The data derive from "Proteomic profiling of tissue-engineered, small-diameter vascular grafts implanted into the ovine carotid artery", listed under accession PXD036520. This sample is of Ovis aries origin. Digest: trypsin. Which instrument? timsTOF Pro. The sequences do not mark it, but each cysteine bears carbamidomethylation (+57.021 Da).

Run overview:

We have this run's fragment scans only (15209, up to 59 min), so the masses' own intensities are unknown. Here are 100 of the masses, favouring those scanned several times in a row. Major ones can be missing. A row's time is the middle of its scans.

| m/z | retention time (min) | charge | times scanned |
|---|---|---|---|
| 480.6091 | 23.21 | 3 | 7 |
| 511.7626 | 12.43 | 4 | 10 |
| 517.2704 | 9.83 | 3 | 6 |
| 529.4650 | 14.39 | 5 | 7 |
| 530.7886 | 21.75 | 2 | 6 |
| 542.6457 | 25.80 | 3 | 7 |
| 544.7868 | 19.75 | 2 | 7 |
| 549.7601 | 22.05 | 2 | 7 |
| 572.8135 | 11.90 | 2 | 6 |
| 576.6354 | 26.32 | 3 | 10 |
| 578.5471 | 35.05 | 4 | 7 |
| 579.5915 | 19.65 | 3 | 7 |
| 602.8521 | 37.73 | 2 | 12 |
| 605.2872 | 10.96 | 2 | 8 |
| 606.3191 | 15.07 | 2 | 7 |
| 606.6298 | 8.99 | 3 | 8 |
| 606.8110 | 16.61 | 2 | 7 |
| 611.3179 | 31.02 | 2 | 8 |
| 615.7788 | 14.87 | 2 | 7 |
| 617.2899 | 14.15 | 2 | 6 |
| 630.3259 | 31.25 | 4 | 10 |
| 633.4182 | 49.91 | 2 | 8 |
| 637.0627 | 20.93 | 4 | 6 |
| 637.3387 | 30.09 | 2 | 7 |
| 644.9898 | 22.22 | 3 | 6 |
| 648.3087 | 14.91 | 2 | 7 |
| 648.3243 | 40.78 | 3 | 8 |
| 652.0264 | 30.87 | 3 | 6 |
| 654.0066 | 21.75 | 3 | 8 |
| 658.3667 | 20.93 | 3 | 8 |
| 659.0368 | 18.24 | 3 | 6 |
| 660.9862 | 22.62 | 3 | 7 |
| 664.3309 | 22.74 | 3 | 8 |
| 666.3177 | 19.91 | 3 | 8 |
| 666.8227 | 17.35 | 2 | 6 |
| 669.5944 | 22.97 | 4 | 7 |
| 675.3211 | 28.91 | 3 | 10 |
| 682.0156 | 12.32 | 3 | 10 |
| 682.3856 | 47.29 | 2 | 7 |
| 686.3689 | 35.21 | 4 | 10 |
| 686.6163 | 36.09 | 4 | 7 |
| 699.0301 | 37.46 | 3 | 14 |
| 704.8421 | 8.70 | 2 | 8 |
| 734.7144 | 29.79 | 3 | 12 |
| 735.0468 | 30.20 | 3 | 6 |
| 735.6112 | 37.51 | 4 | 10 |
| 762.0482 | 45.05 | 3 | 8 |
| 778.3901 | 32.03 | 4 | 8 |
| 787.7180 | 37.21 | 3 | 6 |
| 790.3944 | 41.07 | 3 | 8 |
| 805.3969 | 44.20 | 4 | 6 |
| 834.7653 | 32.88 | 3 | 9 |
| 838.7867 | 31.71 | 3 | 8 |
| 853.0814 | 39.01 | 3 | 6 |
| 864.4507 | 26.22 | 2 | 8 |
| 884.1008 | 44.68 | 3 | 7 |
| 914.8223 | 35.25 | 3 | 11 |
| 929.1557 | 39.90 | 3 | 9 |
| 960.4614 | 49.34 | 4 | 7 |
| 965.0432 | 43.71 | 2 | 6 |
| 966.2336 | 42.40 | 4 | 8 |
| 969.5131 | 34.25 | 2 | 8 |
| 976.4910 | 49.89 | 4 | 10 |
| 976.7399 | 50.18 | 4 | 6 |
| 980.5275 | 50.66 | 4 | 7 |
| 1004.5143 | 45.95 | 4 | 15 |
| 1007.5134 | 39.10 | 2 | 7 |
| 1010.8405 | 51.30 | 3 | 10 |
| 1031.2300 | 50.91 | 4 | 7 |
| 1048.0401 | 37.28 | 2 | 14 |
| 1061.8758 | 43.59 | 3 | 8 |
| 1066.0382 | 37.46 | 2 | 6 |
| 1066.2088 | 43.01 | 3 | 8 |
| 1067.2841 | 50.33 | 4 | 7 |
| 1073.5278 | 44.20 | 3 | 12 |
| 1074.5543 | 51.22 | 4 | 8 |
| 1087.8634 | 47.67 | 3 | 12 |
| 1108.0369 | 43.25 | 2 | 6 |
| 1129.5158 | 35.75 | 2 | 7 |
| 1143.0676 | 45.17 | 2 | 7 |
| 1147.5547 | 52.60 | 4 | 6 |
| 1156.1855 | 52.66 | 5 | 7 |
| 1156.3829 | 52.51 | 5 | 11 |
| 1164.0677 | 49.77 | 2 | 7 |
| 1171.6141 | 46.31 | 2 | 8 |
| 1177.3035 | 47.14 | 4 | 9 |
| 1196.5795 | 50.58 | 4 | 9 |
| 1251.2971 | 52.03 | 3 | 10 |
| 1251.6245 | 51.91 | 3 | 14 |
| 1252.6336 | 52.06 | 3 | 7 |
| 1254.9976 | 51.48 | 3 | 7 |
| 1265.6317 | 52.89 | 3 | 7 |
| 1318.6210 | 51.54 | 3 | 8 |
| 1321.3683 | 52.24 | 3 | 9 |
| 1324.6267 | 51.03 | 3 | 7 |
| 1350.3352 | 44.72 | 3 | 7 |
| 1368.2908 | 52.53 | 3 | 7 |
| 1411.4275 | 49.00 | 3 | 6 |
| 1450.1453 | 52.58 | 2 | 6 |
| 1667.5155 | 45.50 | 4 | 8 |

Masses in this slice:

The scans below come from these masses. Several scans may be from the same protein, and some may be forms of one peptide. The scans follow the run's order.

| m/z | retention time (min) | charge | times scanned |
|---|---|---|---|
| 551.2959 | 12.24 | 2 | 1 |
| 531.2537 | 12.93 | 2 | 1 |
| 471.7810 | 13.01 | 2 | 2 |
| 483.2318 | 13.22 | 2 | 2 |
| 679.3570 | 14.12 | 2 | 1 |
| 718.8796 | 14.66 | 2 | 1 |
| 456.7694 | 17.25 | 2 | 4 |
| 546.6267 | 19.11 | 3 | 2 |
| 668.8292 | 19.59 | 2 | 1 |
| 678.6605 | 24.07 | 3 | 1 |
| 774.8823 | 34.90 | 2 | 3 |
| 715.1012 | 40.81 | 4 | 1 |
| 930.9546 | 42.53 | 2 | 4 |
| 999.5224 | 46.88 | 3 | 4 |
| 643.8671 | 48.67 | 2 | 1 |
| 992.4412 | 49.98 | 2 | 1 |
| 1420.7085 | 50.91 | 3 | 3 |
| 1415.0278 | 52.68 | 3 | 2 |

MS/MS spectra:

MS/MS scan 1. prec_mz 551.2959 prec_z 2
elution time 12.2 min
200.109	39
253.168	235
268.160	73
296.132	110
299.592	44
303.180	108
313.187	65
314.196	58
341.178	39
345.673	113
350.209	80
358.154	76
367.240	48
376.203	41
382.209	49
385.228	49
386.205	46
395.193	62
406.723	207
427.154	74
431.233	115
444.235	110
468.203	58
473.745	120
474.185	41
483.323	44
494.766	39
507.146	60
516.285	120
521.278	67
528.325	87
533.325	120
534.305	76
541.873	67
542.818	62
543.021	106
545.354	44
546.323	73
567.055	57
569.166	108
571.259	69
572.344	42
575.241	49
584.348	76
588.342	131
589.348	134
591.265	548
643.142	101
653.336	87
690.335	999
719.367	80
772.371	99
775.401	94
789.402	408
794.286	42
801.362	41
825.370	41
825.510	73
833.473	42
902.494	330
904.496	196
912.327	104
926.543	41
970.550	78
Fragment ions: y2 +QR (303.18), y3 +Q (431.23), y4 +C (591.27), y4²⁺ (296.13), y5 +V (690.34), y5²⁺ (345.67), y6 +V (789.40), y7 +L (902.49), b3 +AQL (313.19), y6-NH3 (772.37), b6-H2O (653.34)
Rank 1: AQLVVCQQR (confidence 99%)

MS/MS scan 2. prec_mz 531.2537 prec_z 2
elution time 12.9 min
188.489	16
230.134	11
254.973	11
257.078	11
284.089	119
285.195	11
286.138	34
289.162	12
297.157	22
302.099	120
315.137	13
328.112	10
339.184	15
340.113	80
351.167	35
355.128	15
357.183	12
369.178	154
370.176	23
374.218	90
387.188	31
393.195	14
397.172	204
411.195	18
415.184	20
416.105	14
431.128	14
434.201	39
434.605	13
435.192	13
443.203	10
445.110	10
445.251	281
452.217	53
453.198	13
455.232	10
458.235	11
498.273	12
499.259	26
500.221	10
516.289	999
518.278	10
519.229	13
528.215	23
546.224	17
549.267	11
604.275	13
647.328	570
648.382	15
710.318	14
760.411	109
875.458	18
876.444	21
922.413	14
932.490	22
Fragment ions: y3 +QAR (374.22), y4 +A (445.25), y5 +A (516.29), y6 +M (647.33), y7 +L (760.41), b3 +EGD (302.10), b4 +L (415.18), b5 +M (546.22), y3-NH3 (357.18), y5-NH3 (499.26), b3-H2O (284.09), b4-H2O (397.17), b5-H2O (528.22), a4 (387.19), int GDL (286.14)
Rank 1: EGDLMAAQAR (confidence 99%)

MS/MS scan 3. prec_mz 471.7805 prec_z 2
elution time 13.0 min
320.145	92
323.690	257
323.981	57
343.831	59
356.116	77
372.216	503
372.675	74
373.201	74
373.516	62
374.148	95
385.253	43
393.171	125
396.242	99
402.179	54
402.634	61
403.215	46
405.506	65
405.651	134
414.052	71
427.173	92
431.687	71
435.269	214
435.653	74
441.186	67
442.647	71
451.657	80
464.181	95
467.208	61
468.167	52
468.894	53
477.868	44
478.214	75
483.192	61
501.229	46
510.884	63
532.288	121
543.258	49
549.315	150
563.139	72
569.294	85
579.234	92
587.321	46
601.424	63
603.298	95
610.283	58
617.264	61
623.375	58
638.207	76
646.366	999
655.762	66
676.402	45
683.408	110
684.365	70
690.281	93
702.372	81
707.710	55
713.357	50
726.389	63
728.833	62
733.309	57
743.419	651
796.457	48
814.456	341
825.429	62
Fragment ions: y3 +LFR (435.27), y4 +N (549.32), y5 +P (646.37), y5²⁺ (323.69), y6 +P (743.42), y6²⁺ (372.22), y7 +A (814.46), y4-NH3 (532.29), y6-NH3 (726.39)
Rank 1: KAPPNLFR (confidence 99%)

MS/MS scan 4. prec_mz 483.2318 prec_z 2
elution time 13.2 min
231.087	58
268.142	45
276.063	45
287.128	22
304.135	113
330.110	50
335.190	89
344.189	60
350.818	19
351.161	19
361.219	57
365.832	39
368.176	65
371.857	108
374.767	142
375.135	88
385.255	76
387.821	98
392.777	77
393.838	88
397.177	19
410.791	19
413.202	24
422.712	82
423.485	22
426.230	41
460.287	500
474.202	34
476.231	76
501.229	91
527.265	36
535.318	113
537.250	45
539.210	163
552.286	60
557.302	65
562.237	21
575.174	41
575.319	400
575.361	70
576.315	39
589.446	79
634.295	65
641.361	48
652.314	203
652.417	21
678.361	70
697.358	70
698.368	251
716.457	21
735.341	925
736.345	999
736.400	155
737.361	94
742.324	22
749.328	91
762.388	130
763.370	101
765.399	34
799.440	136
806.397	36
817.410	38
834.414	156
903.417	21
Fragment ions: y3 +VSR (361.22), y4 +V (460.29), y5 +D (575.32), y6 +C (735.34), y6²⁺ (368.18), y7 +V (834.41), y3-NH3 (344.19), y5-H2O (557.30), int VCD (375.14), int VCDV (474.20)
Rank 1: MVCDVVSR (confidence 99%)

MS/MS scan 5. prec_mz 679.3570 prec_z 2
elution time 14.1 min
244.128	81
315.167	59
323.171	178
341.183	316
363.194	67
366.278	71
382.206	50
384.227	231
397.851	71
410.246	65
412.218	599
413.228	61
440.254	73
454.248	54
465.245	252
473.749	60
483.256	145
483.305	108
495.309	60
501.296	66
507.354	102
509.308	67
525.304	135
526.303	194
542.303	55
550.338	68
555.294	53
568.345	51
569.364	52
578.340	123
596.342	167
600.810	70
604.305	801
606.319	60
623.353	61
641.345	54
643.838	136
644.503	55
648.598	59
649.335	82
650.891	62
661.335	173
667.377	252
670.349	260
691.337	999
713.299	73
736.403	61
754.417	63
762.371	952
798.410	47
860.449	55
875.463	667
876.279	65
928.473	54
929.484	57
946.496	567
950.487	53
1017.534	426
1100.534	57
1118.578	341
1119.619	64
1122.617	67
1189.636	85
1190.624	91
Fragment ions: y3 +TSR (363.19), y6 +PGS (604.31), y7 +S (691.34), y8 +A (762.37), y9 +L (875.46), y10 +A (946.50), y10²⁺ (473.75), y11 +A (1017.53), y12 +T (1118.58), y14²⁺ +PA (643.84), b4 (341.18), b5 +A (412.22), b6 +A (483.26), b7 +L (596.34), b8 +A (667.38), b9 +S (754.42), y10-H2O (928.47), b4-H2O (323.17), b6-H2O (465.25), b9-H2O (736.40), a5 (384.23), a7 (568.35), prec-H2O²⁺ (670.35), int ATA (244.13), int ATAA (315.17), int PATAAL (525.30), y10-H2O+i (929.48)
Rank 1: APATAALASPGSTSR (confidence 99%)

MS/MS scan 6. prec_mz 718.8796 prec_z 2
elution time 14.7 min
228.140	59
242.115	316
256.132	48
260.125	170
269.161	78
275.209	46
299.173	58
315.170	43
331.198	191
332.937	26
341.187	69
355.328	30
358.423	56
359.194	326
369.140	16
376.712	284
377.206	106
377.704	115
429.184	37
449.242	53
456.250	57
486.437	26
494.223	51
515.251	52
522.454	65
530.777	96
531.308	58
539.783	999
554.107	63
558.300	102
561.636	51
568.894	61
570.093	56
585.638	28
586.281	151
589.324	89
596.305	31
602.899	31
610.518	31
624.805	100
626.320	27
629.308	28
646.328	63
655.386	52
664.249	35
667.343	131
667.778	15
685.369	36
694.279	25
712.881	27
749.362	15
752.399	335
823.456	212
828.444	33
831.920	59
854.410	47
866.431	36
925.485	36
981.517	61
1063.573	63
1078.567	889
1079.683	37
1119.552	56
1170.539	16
Fragment ions: y6 (558.30), y8 +PP (752.40), y8²⁺ (376.71), y9 +A (823.46), y11 +GT (981.52), y12²⁺ +P (539.78), y13²⁺ +V (589.32), b3 +STA (260.13), b4 +V (359.19), b5 +P (456.25), b8 +GTA (685.37), b13 (1078.57), y12-H2O²⁺ (530.78), b3-H2O (242.12), b4-H2O (341.19), b7-H2O (596.31), b8-H2O (667.34), a4 (331.20), int PGT (256.13)
Rank 1: STAVPGTAPPAGAPSR (confidence 90%)

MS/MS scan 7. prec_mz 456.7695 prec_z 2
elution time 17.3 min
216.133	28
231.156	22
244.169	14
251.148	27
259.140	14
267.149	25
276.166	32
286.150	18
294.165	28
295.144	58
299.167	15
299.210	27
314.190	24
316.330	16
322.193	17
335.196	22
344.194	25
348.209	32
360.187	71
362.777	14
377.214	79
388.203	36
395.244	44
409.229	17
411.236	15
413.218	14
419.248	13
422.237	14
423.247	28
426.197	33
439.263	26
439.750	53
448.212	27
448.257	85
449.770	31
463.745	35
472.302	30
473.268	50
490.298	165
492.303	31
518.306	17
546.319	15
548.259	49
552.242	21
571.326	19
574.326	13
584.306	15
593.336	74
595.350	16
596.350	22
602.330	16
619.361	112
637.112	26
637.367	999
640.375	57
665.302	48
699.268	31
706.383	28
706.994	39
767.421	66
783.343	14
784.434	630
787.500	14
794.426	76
Fragment ions: y3 +TTR (377.21), y4 +L (490.30), y6 +FF (784.43), b2 +KF (276.17), b3 +F (423.25), b5 +LT (637.37), y3-NH3 (360.19), y4-NH3 (473.27), y6-NH3 (767.42), b2-NH3 (259.14), b4-H2O (518.31), b5-H2O (619.36), a3 (395.24), prec-NH3²⁺ (448.26), int FF-CO (267.15), int FF (295.14)
Rank 1: KFFLTTR (confidence 99%)

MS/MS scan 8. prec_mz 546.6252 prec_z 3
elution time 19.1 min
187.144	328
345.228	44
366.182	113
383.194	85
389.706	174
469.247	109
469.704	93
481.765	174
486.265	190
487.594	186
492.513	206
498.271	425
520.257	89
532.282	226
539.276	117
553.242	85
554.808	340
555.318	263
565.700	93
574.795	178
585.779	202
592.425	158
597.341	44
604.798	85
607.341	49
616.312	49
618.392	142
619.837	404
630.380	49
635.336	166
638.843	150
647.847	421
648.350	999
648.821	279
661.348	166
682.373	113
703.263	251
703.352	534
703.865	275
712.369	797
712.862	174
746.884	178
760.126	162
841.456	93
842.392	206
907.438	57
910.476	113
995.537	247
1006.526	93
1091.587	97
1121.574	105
Fragment ions: y9 (995.54), y9²⁺ (498.27), y10²⁺ +L (554.81), y12²⁺ +GE (647.85), y13²⁺ +E (712.37), y8-NH3 (841.46), y10-NH3 (1091.59), y12-H2O²⁺ (638.84), y13-H2O²⁺ (703.35), y13-NH3²⁺ (703.87), b4-H2O (383.19), a2 (187.14)
Rank 1: TLEGELHDLRGQAAK (confidence 90%)

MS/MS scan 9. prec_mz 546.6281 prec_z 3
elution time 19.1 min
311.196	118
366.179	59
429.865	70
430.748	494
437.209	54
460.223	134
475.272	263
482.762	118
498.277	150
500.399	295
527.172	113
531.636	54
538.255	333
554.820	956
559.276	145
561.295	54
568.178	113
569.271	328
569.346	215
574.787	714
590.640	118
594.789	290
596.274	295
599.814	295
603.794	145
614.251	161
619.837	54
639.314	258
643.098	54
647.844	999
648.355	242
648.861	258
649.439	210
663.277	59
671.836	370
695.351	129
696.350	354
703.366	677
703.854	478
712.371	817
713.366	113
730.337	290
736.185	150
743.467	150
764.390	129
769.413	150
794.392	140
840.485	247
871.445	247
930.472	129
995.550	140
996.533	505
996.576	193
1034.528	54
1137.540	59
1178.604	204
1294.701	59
The same precursor as scan 8 and at about the same time. Recurring here: scan 8's y9, y9²⁺, y10²⁺, y12²⁺ and y13²⁺.
Fragment ions: y7 (743.47), y9 +HD (995.55), y9²⁺ (498.28), y10²⁺ +L (554.82), y12 +GE (1294.70), y12²⁺ (647.84), y13²⁺ +E (712.37), y8-H2O (840.49), y13-H2O²⁺ (703.37), y13-NH3²⁺ (703.85), int LHD (366.18)
Rank 1: TLEGELHDLRGQAAK (confidence 90%)

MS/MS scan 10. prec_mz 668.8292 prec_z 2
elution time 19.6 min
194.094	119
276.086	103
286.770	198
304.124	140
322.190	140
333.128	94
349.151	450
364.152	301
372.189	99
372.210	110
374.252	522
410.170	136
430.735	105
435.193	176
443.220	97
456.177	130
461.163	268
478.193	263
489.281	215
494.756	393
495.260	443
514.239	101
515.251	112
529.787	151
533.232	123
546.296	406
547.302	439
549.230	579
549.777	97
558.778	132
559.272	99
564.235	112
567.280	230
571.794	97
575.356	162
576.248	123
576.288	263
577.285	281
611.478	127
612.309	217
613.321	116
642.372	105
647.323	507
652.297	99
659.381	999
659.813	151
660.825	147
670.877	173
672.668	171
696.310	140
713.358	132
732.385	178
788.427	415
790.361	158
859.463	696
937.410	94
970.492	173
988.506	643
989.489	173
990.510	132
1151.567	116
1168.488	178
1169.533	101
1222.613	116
Fragment ions: y3 +ARK (374.25), y4 +D (489.28), y5 +G (546.30), y6 +L (659.38), y7 +E (788.43), y8 +A (859.46), y9 +E (988.51), y9²⁺ (494.76), y10 +Y (1151.57), y10²⁺ (576.29), y11 +A (1222.61), b3 +[Carbamyl]-AAY (349.15), b4 +E (478.19), b5 +A (549.23), y9-H2O (970.49), y10-H2O²⁺ (567.28), int AYE (364.15), y9²⁺+i (495.26)
Rank 1: [Carbamyl]-AAYEAELGDARK (confidence 90%)

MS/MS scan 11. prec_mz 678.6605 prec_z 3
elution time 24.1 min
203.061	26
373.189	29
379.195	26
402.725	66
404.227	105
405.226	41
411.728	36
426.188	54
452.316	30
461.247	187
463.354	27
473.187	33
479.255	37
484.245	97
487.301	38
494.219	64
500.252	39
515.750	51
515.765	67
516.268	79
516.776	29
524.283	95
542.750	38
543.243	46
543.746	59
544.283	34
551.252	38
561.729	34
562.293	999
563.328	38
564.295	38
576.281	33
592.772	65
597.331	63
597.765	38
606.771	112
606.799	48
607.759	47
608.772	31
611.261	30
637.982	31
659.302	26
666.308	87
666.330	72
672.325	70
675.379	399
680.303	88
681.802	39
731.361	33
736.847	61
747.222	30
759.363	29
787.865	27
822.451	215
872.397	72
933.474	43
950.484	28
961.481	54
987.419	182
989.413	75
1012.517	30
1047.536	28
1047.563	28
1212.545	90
Fragment ions: y4 (404.23), y5 +G (461.25), y6 +T (562.29), y7 +I (675.38), y8 +F (822.45), y8²⁺ (411.73), y10 +PQ (1047.56), y10²⁺ (524.28), b4 (484.25), b5 +I (597.33), b7 +CD (872.40), b8 +D (987.42), b8²⁺ (494.22), b9²⁺ +P (542.75), b10 +Q (1212.55), b10²⁺ (606.77), b11²⁺ +F (680.30), b12²⁺ +I (736.85), y6-H2O (544.28), y8-H2O²⁺ (402.73), y9-NH3 (933.47), y10-NH3²⁺ (515.77), b10-H2O²⁺ (597.77), int PQF (373.19), y10-NH3²⁺+i (516.27)
Rank 1: RPTEICDDPQFITGGATR (confidence 99%)

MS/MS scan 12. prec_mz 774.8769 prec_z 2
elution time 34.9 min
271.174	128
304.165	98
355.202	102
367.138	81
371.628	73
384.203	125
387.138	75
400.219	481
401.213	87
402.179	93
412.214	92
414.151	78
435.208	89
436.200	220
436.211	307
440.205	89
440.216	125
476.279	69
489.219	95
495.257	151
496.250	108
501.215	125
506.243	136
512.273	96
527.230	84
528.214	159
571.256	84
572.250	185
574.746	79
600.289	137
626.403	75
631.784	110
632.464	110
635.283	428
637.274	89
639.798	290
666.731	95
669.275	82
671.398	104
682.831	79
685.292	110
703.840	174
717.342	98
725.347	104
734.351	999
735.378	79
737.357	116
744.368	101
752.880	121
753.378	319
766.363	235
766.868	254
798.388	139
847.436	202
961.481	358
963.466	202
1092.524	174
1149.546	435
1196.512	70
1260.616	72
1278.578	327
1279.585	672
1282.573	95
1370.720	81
Fragment ions: y2 +ER (304.17), y3 +M (435.21), y4 +A (506.24), y5 +E (635.28), y6 +V (734.35), y7 +I (847.44), y8 +N (961.48), y9 +M (1092.52), y10 +G (1149.55), y11 +E (1278.58), y11²⁺ (639.80), y12²⁺ +K[Carbamyl] (725.35), b2 +VK[Carbamyl] (271.17), b3 +E (400.22), y4-NH3 (489.22), b4-NH3 (440.22), b5-NH3 (571.26), b6-NH3 (685.29), b7-NH3 (798.39), prec-NH3²⁺ (766.36), prec-NH3²⁺+i (766.87)
Rank 1: VK[Carbamyl]EGMNIVEAMER (confidence 45%); or [Carbamyl]-VKEGMNIVEAMER (confidence 45%)
The peaks do not settle the modification site.

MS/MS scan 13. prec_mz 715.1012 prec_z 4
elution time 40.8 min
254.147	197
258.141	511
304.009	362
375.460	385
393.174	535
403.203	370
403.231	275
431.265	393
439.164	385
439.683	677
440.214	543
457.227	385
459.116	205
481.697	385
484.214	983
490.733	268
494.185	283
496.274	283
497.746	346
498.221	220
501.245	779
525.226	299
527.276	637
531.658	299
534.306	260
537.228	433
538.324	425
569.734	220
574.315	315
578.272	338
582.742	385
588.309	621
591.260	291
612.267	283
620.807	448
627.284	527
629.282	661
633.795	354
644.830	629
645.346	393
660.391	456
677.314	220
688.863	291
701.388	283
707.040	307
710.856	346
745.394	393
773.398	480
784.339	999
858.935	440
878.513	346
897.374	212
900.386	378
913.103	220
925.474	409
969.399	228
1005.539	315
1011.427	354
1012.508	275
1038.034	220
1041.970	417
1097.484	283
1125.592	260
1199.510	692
Fragment ions: y3 +VER (403.23), y5 +AN (588.31), y6 +I (701.39), y8 +SH (925.47), y9 +S (1012.51), y10 +L (1125.59), y11²⁺ +Y (644.83), y14²⁺ +GLS (773.40), b3 +NWR (457.23), b6 +DPD (784.34), b8-H2O²⁺ (498.22), int GLS (258.14), int RDPD (484.21)
Rank 1: NWRDPDQTEGLGLSYLSSHIANVER (confidence 90%)

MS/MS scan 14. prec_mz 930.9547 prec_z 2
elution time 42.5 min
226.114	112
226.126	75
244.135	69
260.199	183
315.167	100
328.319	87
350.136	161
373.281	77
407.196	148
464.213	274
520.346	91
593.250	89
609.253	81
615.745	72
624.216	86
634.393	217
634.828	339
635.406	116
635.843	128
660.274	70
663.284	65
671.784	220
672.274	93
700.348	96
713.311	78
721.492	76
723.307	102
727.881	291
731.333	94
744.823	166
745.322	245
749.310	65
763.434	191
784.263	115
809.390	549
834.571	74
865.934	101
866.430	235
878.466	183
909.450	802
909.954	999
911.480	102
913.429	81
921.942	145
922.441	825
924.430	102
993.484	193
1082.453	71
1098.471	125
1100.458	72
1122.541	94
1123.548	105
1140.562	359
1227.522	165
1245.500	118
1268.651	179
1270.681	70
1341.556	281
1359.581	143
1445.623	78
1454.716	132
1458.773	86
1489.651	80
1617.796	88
Fragment ions: y2 +LK (260.20), y3 +I (373.28), y4 +F (520.35), y5 +N (634.39), y6 +E (763.43), y7 +D (878.47), y8 +D (993.48), y9 +F (1140.56), y10 +K (1268.65), y10²⁺ (634.83), y12 +GE (1454.72), y13 +Y (1617.80), y13²⁺ (809.39), y14²⁺ +I (865.93), b3 +[Carbamyl]-SIY (407.20), b4 +G (464.21), b5 +E (593.25), b9 (1098.47), b10 +E (1227.52), b11 +N (1341.56), b12²⁺ +F (744.82), y9-H2O (1122.54), y9-NH3 (1123.55), b2-H2O (226.11), prec-H2O²⁺ (921.94), prec-NH3²⁺ (922.44), int GEK (315.17), int YGE (350.14), b12²⁺+i (745.32)
Rank 1: [Carbamyl]-SIYGEKFDDENFILK (confidence 90%)

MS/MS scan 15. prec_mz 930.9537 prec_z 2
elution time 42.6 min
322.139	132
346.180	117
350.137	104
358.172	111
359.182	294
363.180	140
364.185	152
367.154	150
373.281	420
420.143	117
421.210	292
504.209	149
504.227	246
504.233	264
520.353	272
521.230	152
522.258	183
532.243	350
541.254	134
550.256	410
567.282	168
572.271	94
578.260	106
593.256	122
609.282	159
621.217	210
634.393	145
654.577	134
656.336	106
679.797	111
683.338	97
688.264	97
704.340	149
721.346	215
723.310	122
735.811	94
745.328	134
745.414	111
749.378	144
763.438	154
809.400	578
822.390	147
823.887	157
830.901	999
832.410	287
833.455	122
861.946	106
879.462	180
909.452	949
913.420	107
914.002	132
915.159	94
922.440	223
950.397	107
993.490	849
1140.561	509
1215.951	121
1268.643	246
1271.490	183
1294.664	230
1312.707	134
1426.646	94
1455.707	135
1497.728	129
The same precursor as scan 14 and at about the same time. A modification may sit on another residue here, which would move the fragments between the two sites. Recurring here: scan 14's y3, y4, y5, y6, y8 and y9.
Fragment ions: y3 +ILK (373.28), y4 +F (520.35), y5 +N (634.39), y6 +E (763.44), y8 +DD (993.49), y9 +F (1140.56), y10²⁺ +K[Carbamyl] (656.34), y12 +GE (1497.73), y12²⁺ (749.38), y13²⁺ +Y (830.90), b3 +SIY (364.19), b4 +G (421.21), b5 +E (550.26), b6 +K[Carbamyl] (721.35), y13-NH3²⁺ (822.39), b3-H2O (346.18), b5-H2O (532.24), b12-H2O²⁺ (735.81), a5 (522.26), prec-NH3²⁺ (922.44), int YGE (350.14), int GEK[Carbamyl] (358.17)
Rank 1: SIYGEK[Carbamyl]FDDENFILK (confidence 90%)

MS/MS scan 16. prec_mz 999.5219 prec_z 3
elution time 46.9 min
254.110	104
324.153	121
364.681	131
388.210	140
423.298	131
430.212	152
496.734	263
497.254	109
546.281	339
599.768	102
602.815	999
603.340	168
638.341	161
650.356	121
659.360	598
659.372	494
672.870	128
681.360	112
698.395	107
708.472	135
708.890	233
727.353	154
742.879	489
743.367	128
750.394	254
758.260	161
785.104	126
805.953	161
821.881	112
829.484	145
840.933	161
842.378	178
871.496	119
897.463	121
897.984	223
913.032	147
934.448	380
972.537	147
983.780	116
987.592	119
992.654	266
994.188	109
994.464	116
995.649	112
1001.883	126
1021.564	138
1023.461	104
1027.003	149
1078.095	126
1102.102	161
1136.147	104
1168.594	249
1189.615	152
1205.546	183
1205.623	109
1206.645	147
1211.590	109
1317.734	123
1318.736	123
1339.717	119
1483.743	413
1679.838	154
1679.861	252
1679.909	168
Fragment ions: no assignments
Rank 1: no peptide assigned

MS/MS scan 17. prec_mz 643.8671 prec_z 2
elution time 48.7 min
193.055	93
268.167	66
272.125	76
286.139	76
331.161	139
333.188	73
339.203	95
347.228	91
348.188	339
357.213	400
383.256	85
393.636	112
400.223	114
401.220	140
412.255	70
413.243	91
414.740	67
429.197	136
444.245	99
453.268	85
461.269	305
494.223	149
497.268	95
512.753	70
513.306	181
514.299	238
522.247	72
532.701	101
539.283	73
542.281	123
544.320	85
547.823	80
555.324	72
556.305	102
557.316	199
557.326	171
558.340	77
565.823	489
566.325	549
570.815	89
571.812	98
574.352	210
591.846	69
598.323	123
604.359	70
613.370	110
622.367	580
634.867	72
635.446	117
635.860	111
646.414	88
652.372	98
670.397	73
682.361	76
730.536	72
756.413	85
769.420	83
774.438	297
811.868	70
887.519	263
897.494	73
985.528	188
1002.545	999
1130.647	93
Fragment ions: y3 +NSK (348.19), y4 +L (461.27), y5 +L (574.35), y7 +EA (774.44), y8 +L (887.52), y9 +D (1002.55), y10 +K (1130.65), y10²⁺ (565.82), b3 +[Carbamyl]-LKD (400.22), b4 +L (513.31), b10²⁺ (570.82), y3-NH3 (331.16), y4-NH3 (444.25), y5-NH3 (557.33), y7-H2O (756.41), y9-NH3 (985.53), y10-NH3²⁺ (557.32), b2-NH3 (268.17), prec-H2O²⁺ (634.87), int KDL (357.21), int ALLN (412.26), int DLEA (429.20), y10²⁺+i (566.33)
Rank 1: [Carbamyl]-LKDLEALLNSK (confidence 90%)

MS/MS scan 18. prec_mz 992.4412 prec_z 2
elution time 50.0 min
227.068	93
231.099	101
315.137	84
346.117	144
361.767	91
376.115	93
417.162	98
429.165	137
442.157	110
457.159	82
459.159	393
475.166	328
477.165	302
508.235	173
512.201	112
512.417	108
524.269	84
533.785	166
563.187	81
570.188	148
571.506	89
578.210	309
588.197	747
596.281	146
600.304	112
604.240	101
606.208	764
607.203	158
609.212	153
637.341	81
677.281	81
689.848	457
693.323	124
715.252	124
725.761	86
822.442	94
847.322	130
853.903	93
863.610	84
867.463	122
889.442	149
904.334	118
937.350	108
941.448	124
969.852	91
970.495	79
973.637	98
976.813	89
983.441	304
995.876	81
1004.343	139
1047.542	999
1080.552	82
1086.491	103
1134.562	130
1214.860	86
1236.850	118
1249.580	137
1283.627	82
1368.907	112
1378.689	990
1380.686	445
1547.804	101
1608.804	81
Fragment ions: y4 (508.24), y9 (1047.54), y9²⁺ (524.27), y10 +S (1134.56), y12 +PF (1378.69), y12²⁺ (689.85), y14 +TE (1608.80), b3 +MED (376.12), b4 +T (477.17), b5 +E (606.21), b8 +PFS (937.35), y15-NH3²⁺ (853.90), b4-H2O (459.16), b5-H2O (588.20), a5 (578.21), prec-H2O²⁺ (983.44), int TE (231.10), int EDTE (475.17)
Rank 1: MEDTEPFSPELLSAMMR (confidence 90%)

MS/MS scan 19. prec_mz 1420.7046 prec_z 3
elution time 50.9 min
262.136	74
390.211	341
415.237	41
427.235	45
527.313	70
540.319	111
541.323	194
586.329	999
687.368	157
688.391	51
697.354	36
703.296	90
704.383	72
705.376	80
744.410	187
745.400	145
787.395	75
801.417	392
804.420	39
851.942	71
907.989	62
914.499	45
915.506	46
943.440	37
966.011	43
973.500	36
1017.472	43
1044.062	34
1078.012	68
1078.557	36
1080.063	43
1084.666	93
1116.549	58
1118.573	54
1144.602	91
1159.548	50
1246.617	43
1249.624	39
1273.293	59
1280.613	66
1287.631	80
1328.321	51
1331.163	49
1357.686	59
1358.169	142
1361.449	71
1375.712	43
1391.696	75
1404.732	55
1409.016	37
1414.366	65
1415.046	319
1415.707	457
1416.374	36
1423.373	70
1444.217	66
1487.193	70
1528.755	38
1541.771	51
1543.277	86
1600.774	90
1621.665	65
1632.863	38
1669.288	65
Fragment ions: y3 +QSR (390.21), y5 +PV (586.33), y6 +T (687.37), y7 +G (744.41), y8 +G (801.42), y9 +L (914.50), y12 +DEE (1287.63), y14 +QL (1528.76), y21²⁺ (1078.56), y30²⁺ (1543.28), b4 (427.24), b5 +I (540.32), b7 +YT (804.42), b9 +WQ (1118.57), b11 +GA (1246.62), y27-NH3²⁺ (1391.70), b7-NH3 (787.40), prec-NH3³⁺ (1415.05), y9+i (915.51)
Rank 1: QGQIIYTWQGAQSTQDEVAASAILTAQLDEELGGTPVQSR (confidence 90%)

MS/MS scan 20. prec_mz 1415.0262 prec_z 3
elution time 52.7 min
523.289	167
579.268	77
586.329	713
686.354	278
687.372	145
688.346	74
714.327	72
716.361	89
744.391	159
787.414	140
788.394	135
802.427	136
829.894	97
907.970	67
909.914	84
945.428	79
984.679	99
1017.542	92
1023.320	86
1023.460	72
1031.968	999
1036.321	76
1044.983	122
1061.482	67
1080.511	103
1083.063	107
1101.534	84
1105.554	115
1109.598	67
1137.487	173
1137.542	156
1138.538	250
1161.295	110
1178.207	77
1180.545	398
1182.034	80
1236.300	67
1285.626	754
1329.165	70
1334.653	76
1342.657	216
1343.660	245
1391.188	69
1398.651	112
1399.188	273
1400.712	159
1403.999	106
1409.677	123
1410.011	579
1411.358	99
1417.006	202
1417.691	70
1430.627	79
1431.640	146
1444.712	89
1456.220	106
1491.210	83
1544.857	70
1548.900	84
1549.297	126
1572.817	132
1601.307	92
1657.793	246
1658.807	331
Compared with scan 19, the neutral mass is about 17.04 Da lighter. The peaks in common include that scan's y5 and y6. Moved by the same mass: that scan's b5 to 523.29, b9 to 1101.53.
Fragment ions: y5 (586.33), y6 +T (687.37), y7 +G (744.39), y13 (1400.71), y25²⁺ (1285.63), b5 (523.29), b6 +Y (686.35), b7 +T (787.41), b9 +WQ (1101.53), b13 (1444.71), y22-NH3²⁺ (1105.55), y27-H2O²⁺ (1391.19)
Rank 1: [Gln->pyro-Glu]-QGQIIYTWQGAQSTQDEVAASAILTAQLDEELGGTPVQSR (confidence 90%)

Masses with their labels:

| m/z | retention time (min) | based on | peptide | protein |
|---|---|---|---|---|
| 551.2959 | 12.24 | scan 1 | AQLVVCQQR | FKBP4 |
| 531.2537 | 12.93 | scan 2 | EGDLMAAQAR | Prelamin-A/C (A0A836APU3) |
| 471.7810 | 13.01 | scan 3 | KAPPNLFR | Calpain-2 catalytic subunit (A0A6P3CWW1) |
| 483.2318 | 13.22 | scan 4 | MVCDVVSR | GNAO1 |
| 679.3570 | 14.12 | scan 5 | APATAALASPGSTSR | MAP4 |
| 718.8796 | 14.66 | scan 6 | STAVPGTAPPAGAPSR | MAP4 |
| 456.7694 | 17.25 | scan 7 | KFFLTTR | Calpain-2 catalytic subunit (A0A6P3CWW1) |
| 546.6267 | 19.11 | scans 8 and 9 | TLEGELHDLRGQAAK | Prelamin-A/C (A0A836APU3) |
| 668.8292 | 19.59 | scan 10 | [Carbamyl]-AAYEAELGDARK | Prelamin-A/C (A0A836APU3) |
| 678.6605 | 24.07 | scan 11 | RPTEICDDPQFITGGATR | Calpain-2 catalytic subunit (A0A6P3CWW1) |
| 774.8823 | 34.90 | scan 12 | VK[Carbamyl]EGMNIVEAMER (site uncertain) | PPIA |
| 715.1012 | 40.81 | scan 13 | NWRDPDQTEGLGLSYLSSHIANVER | GSN |
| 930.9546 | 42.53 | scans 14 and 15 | SIYGEK[Carbamyl]FDDENFILK | PPIA |
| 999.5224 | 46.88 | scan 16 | no label | - |
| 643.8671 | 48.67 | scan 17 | [Carbamyl]-LKDLEALLNSK | Prelamin-A/C (A0A836APU3) |
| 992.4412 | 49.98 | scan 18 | MEDTEPFSPELLSAMMR | GNAO1 |
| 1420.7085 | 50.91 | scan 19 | QGQIIYTWQGAQSTQDEVAASAILTAQLDEELGGTPVQSR | GSN |
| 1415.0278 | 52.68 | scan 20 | [Gln->pyro-Glu]-QGQIIYTWQGAQSTQDEVAASAILTAQLDEELGGTPVQSR | GSN |

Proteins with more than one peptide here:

- Scans 2, 8, 9, 10 and 17: 4 peptides of Prelamin-A/C (JEQ12_000979, A0A836APU3). These scans cover residues 79-90, 124-144 and 157-171 of its 1496 residues.
- Scans 3, 7 and 11: 3 peptides of Calpain-2 catalytic subunit (JEQ12_003585, A0A6P3CWW1). These scans cover residues 77-94, 219-226 and 451-457 of its 700 residues.
- Scans 4 and 18: 2 peptides of G protein subunit alpha o1 (GNAO1, A0AC11CLP9). These scans cover residues 106-130 of its 354 residues.
- Scans 5 and 6: 2 peptides of Microtubule associated protein 4 (MAP4, A0AC11D9J4). These scans cover residues 1872-1886 and 1934-1949 of its 2213 residues.
- Scans 12, 14 and 15: 2 peptides of Peptidylprolyl isomerase A (PPIA, A0AC11ASR1). These scans cover residues 77-91 and 132-144 of its 164 residues.
- Scans 13, 19 and 20: 2 peptides of Gelsolin (GSN, A0AC11AS51). These scans cover residues 486-510 and 577-616 of its 873 residues.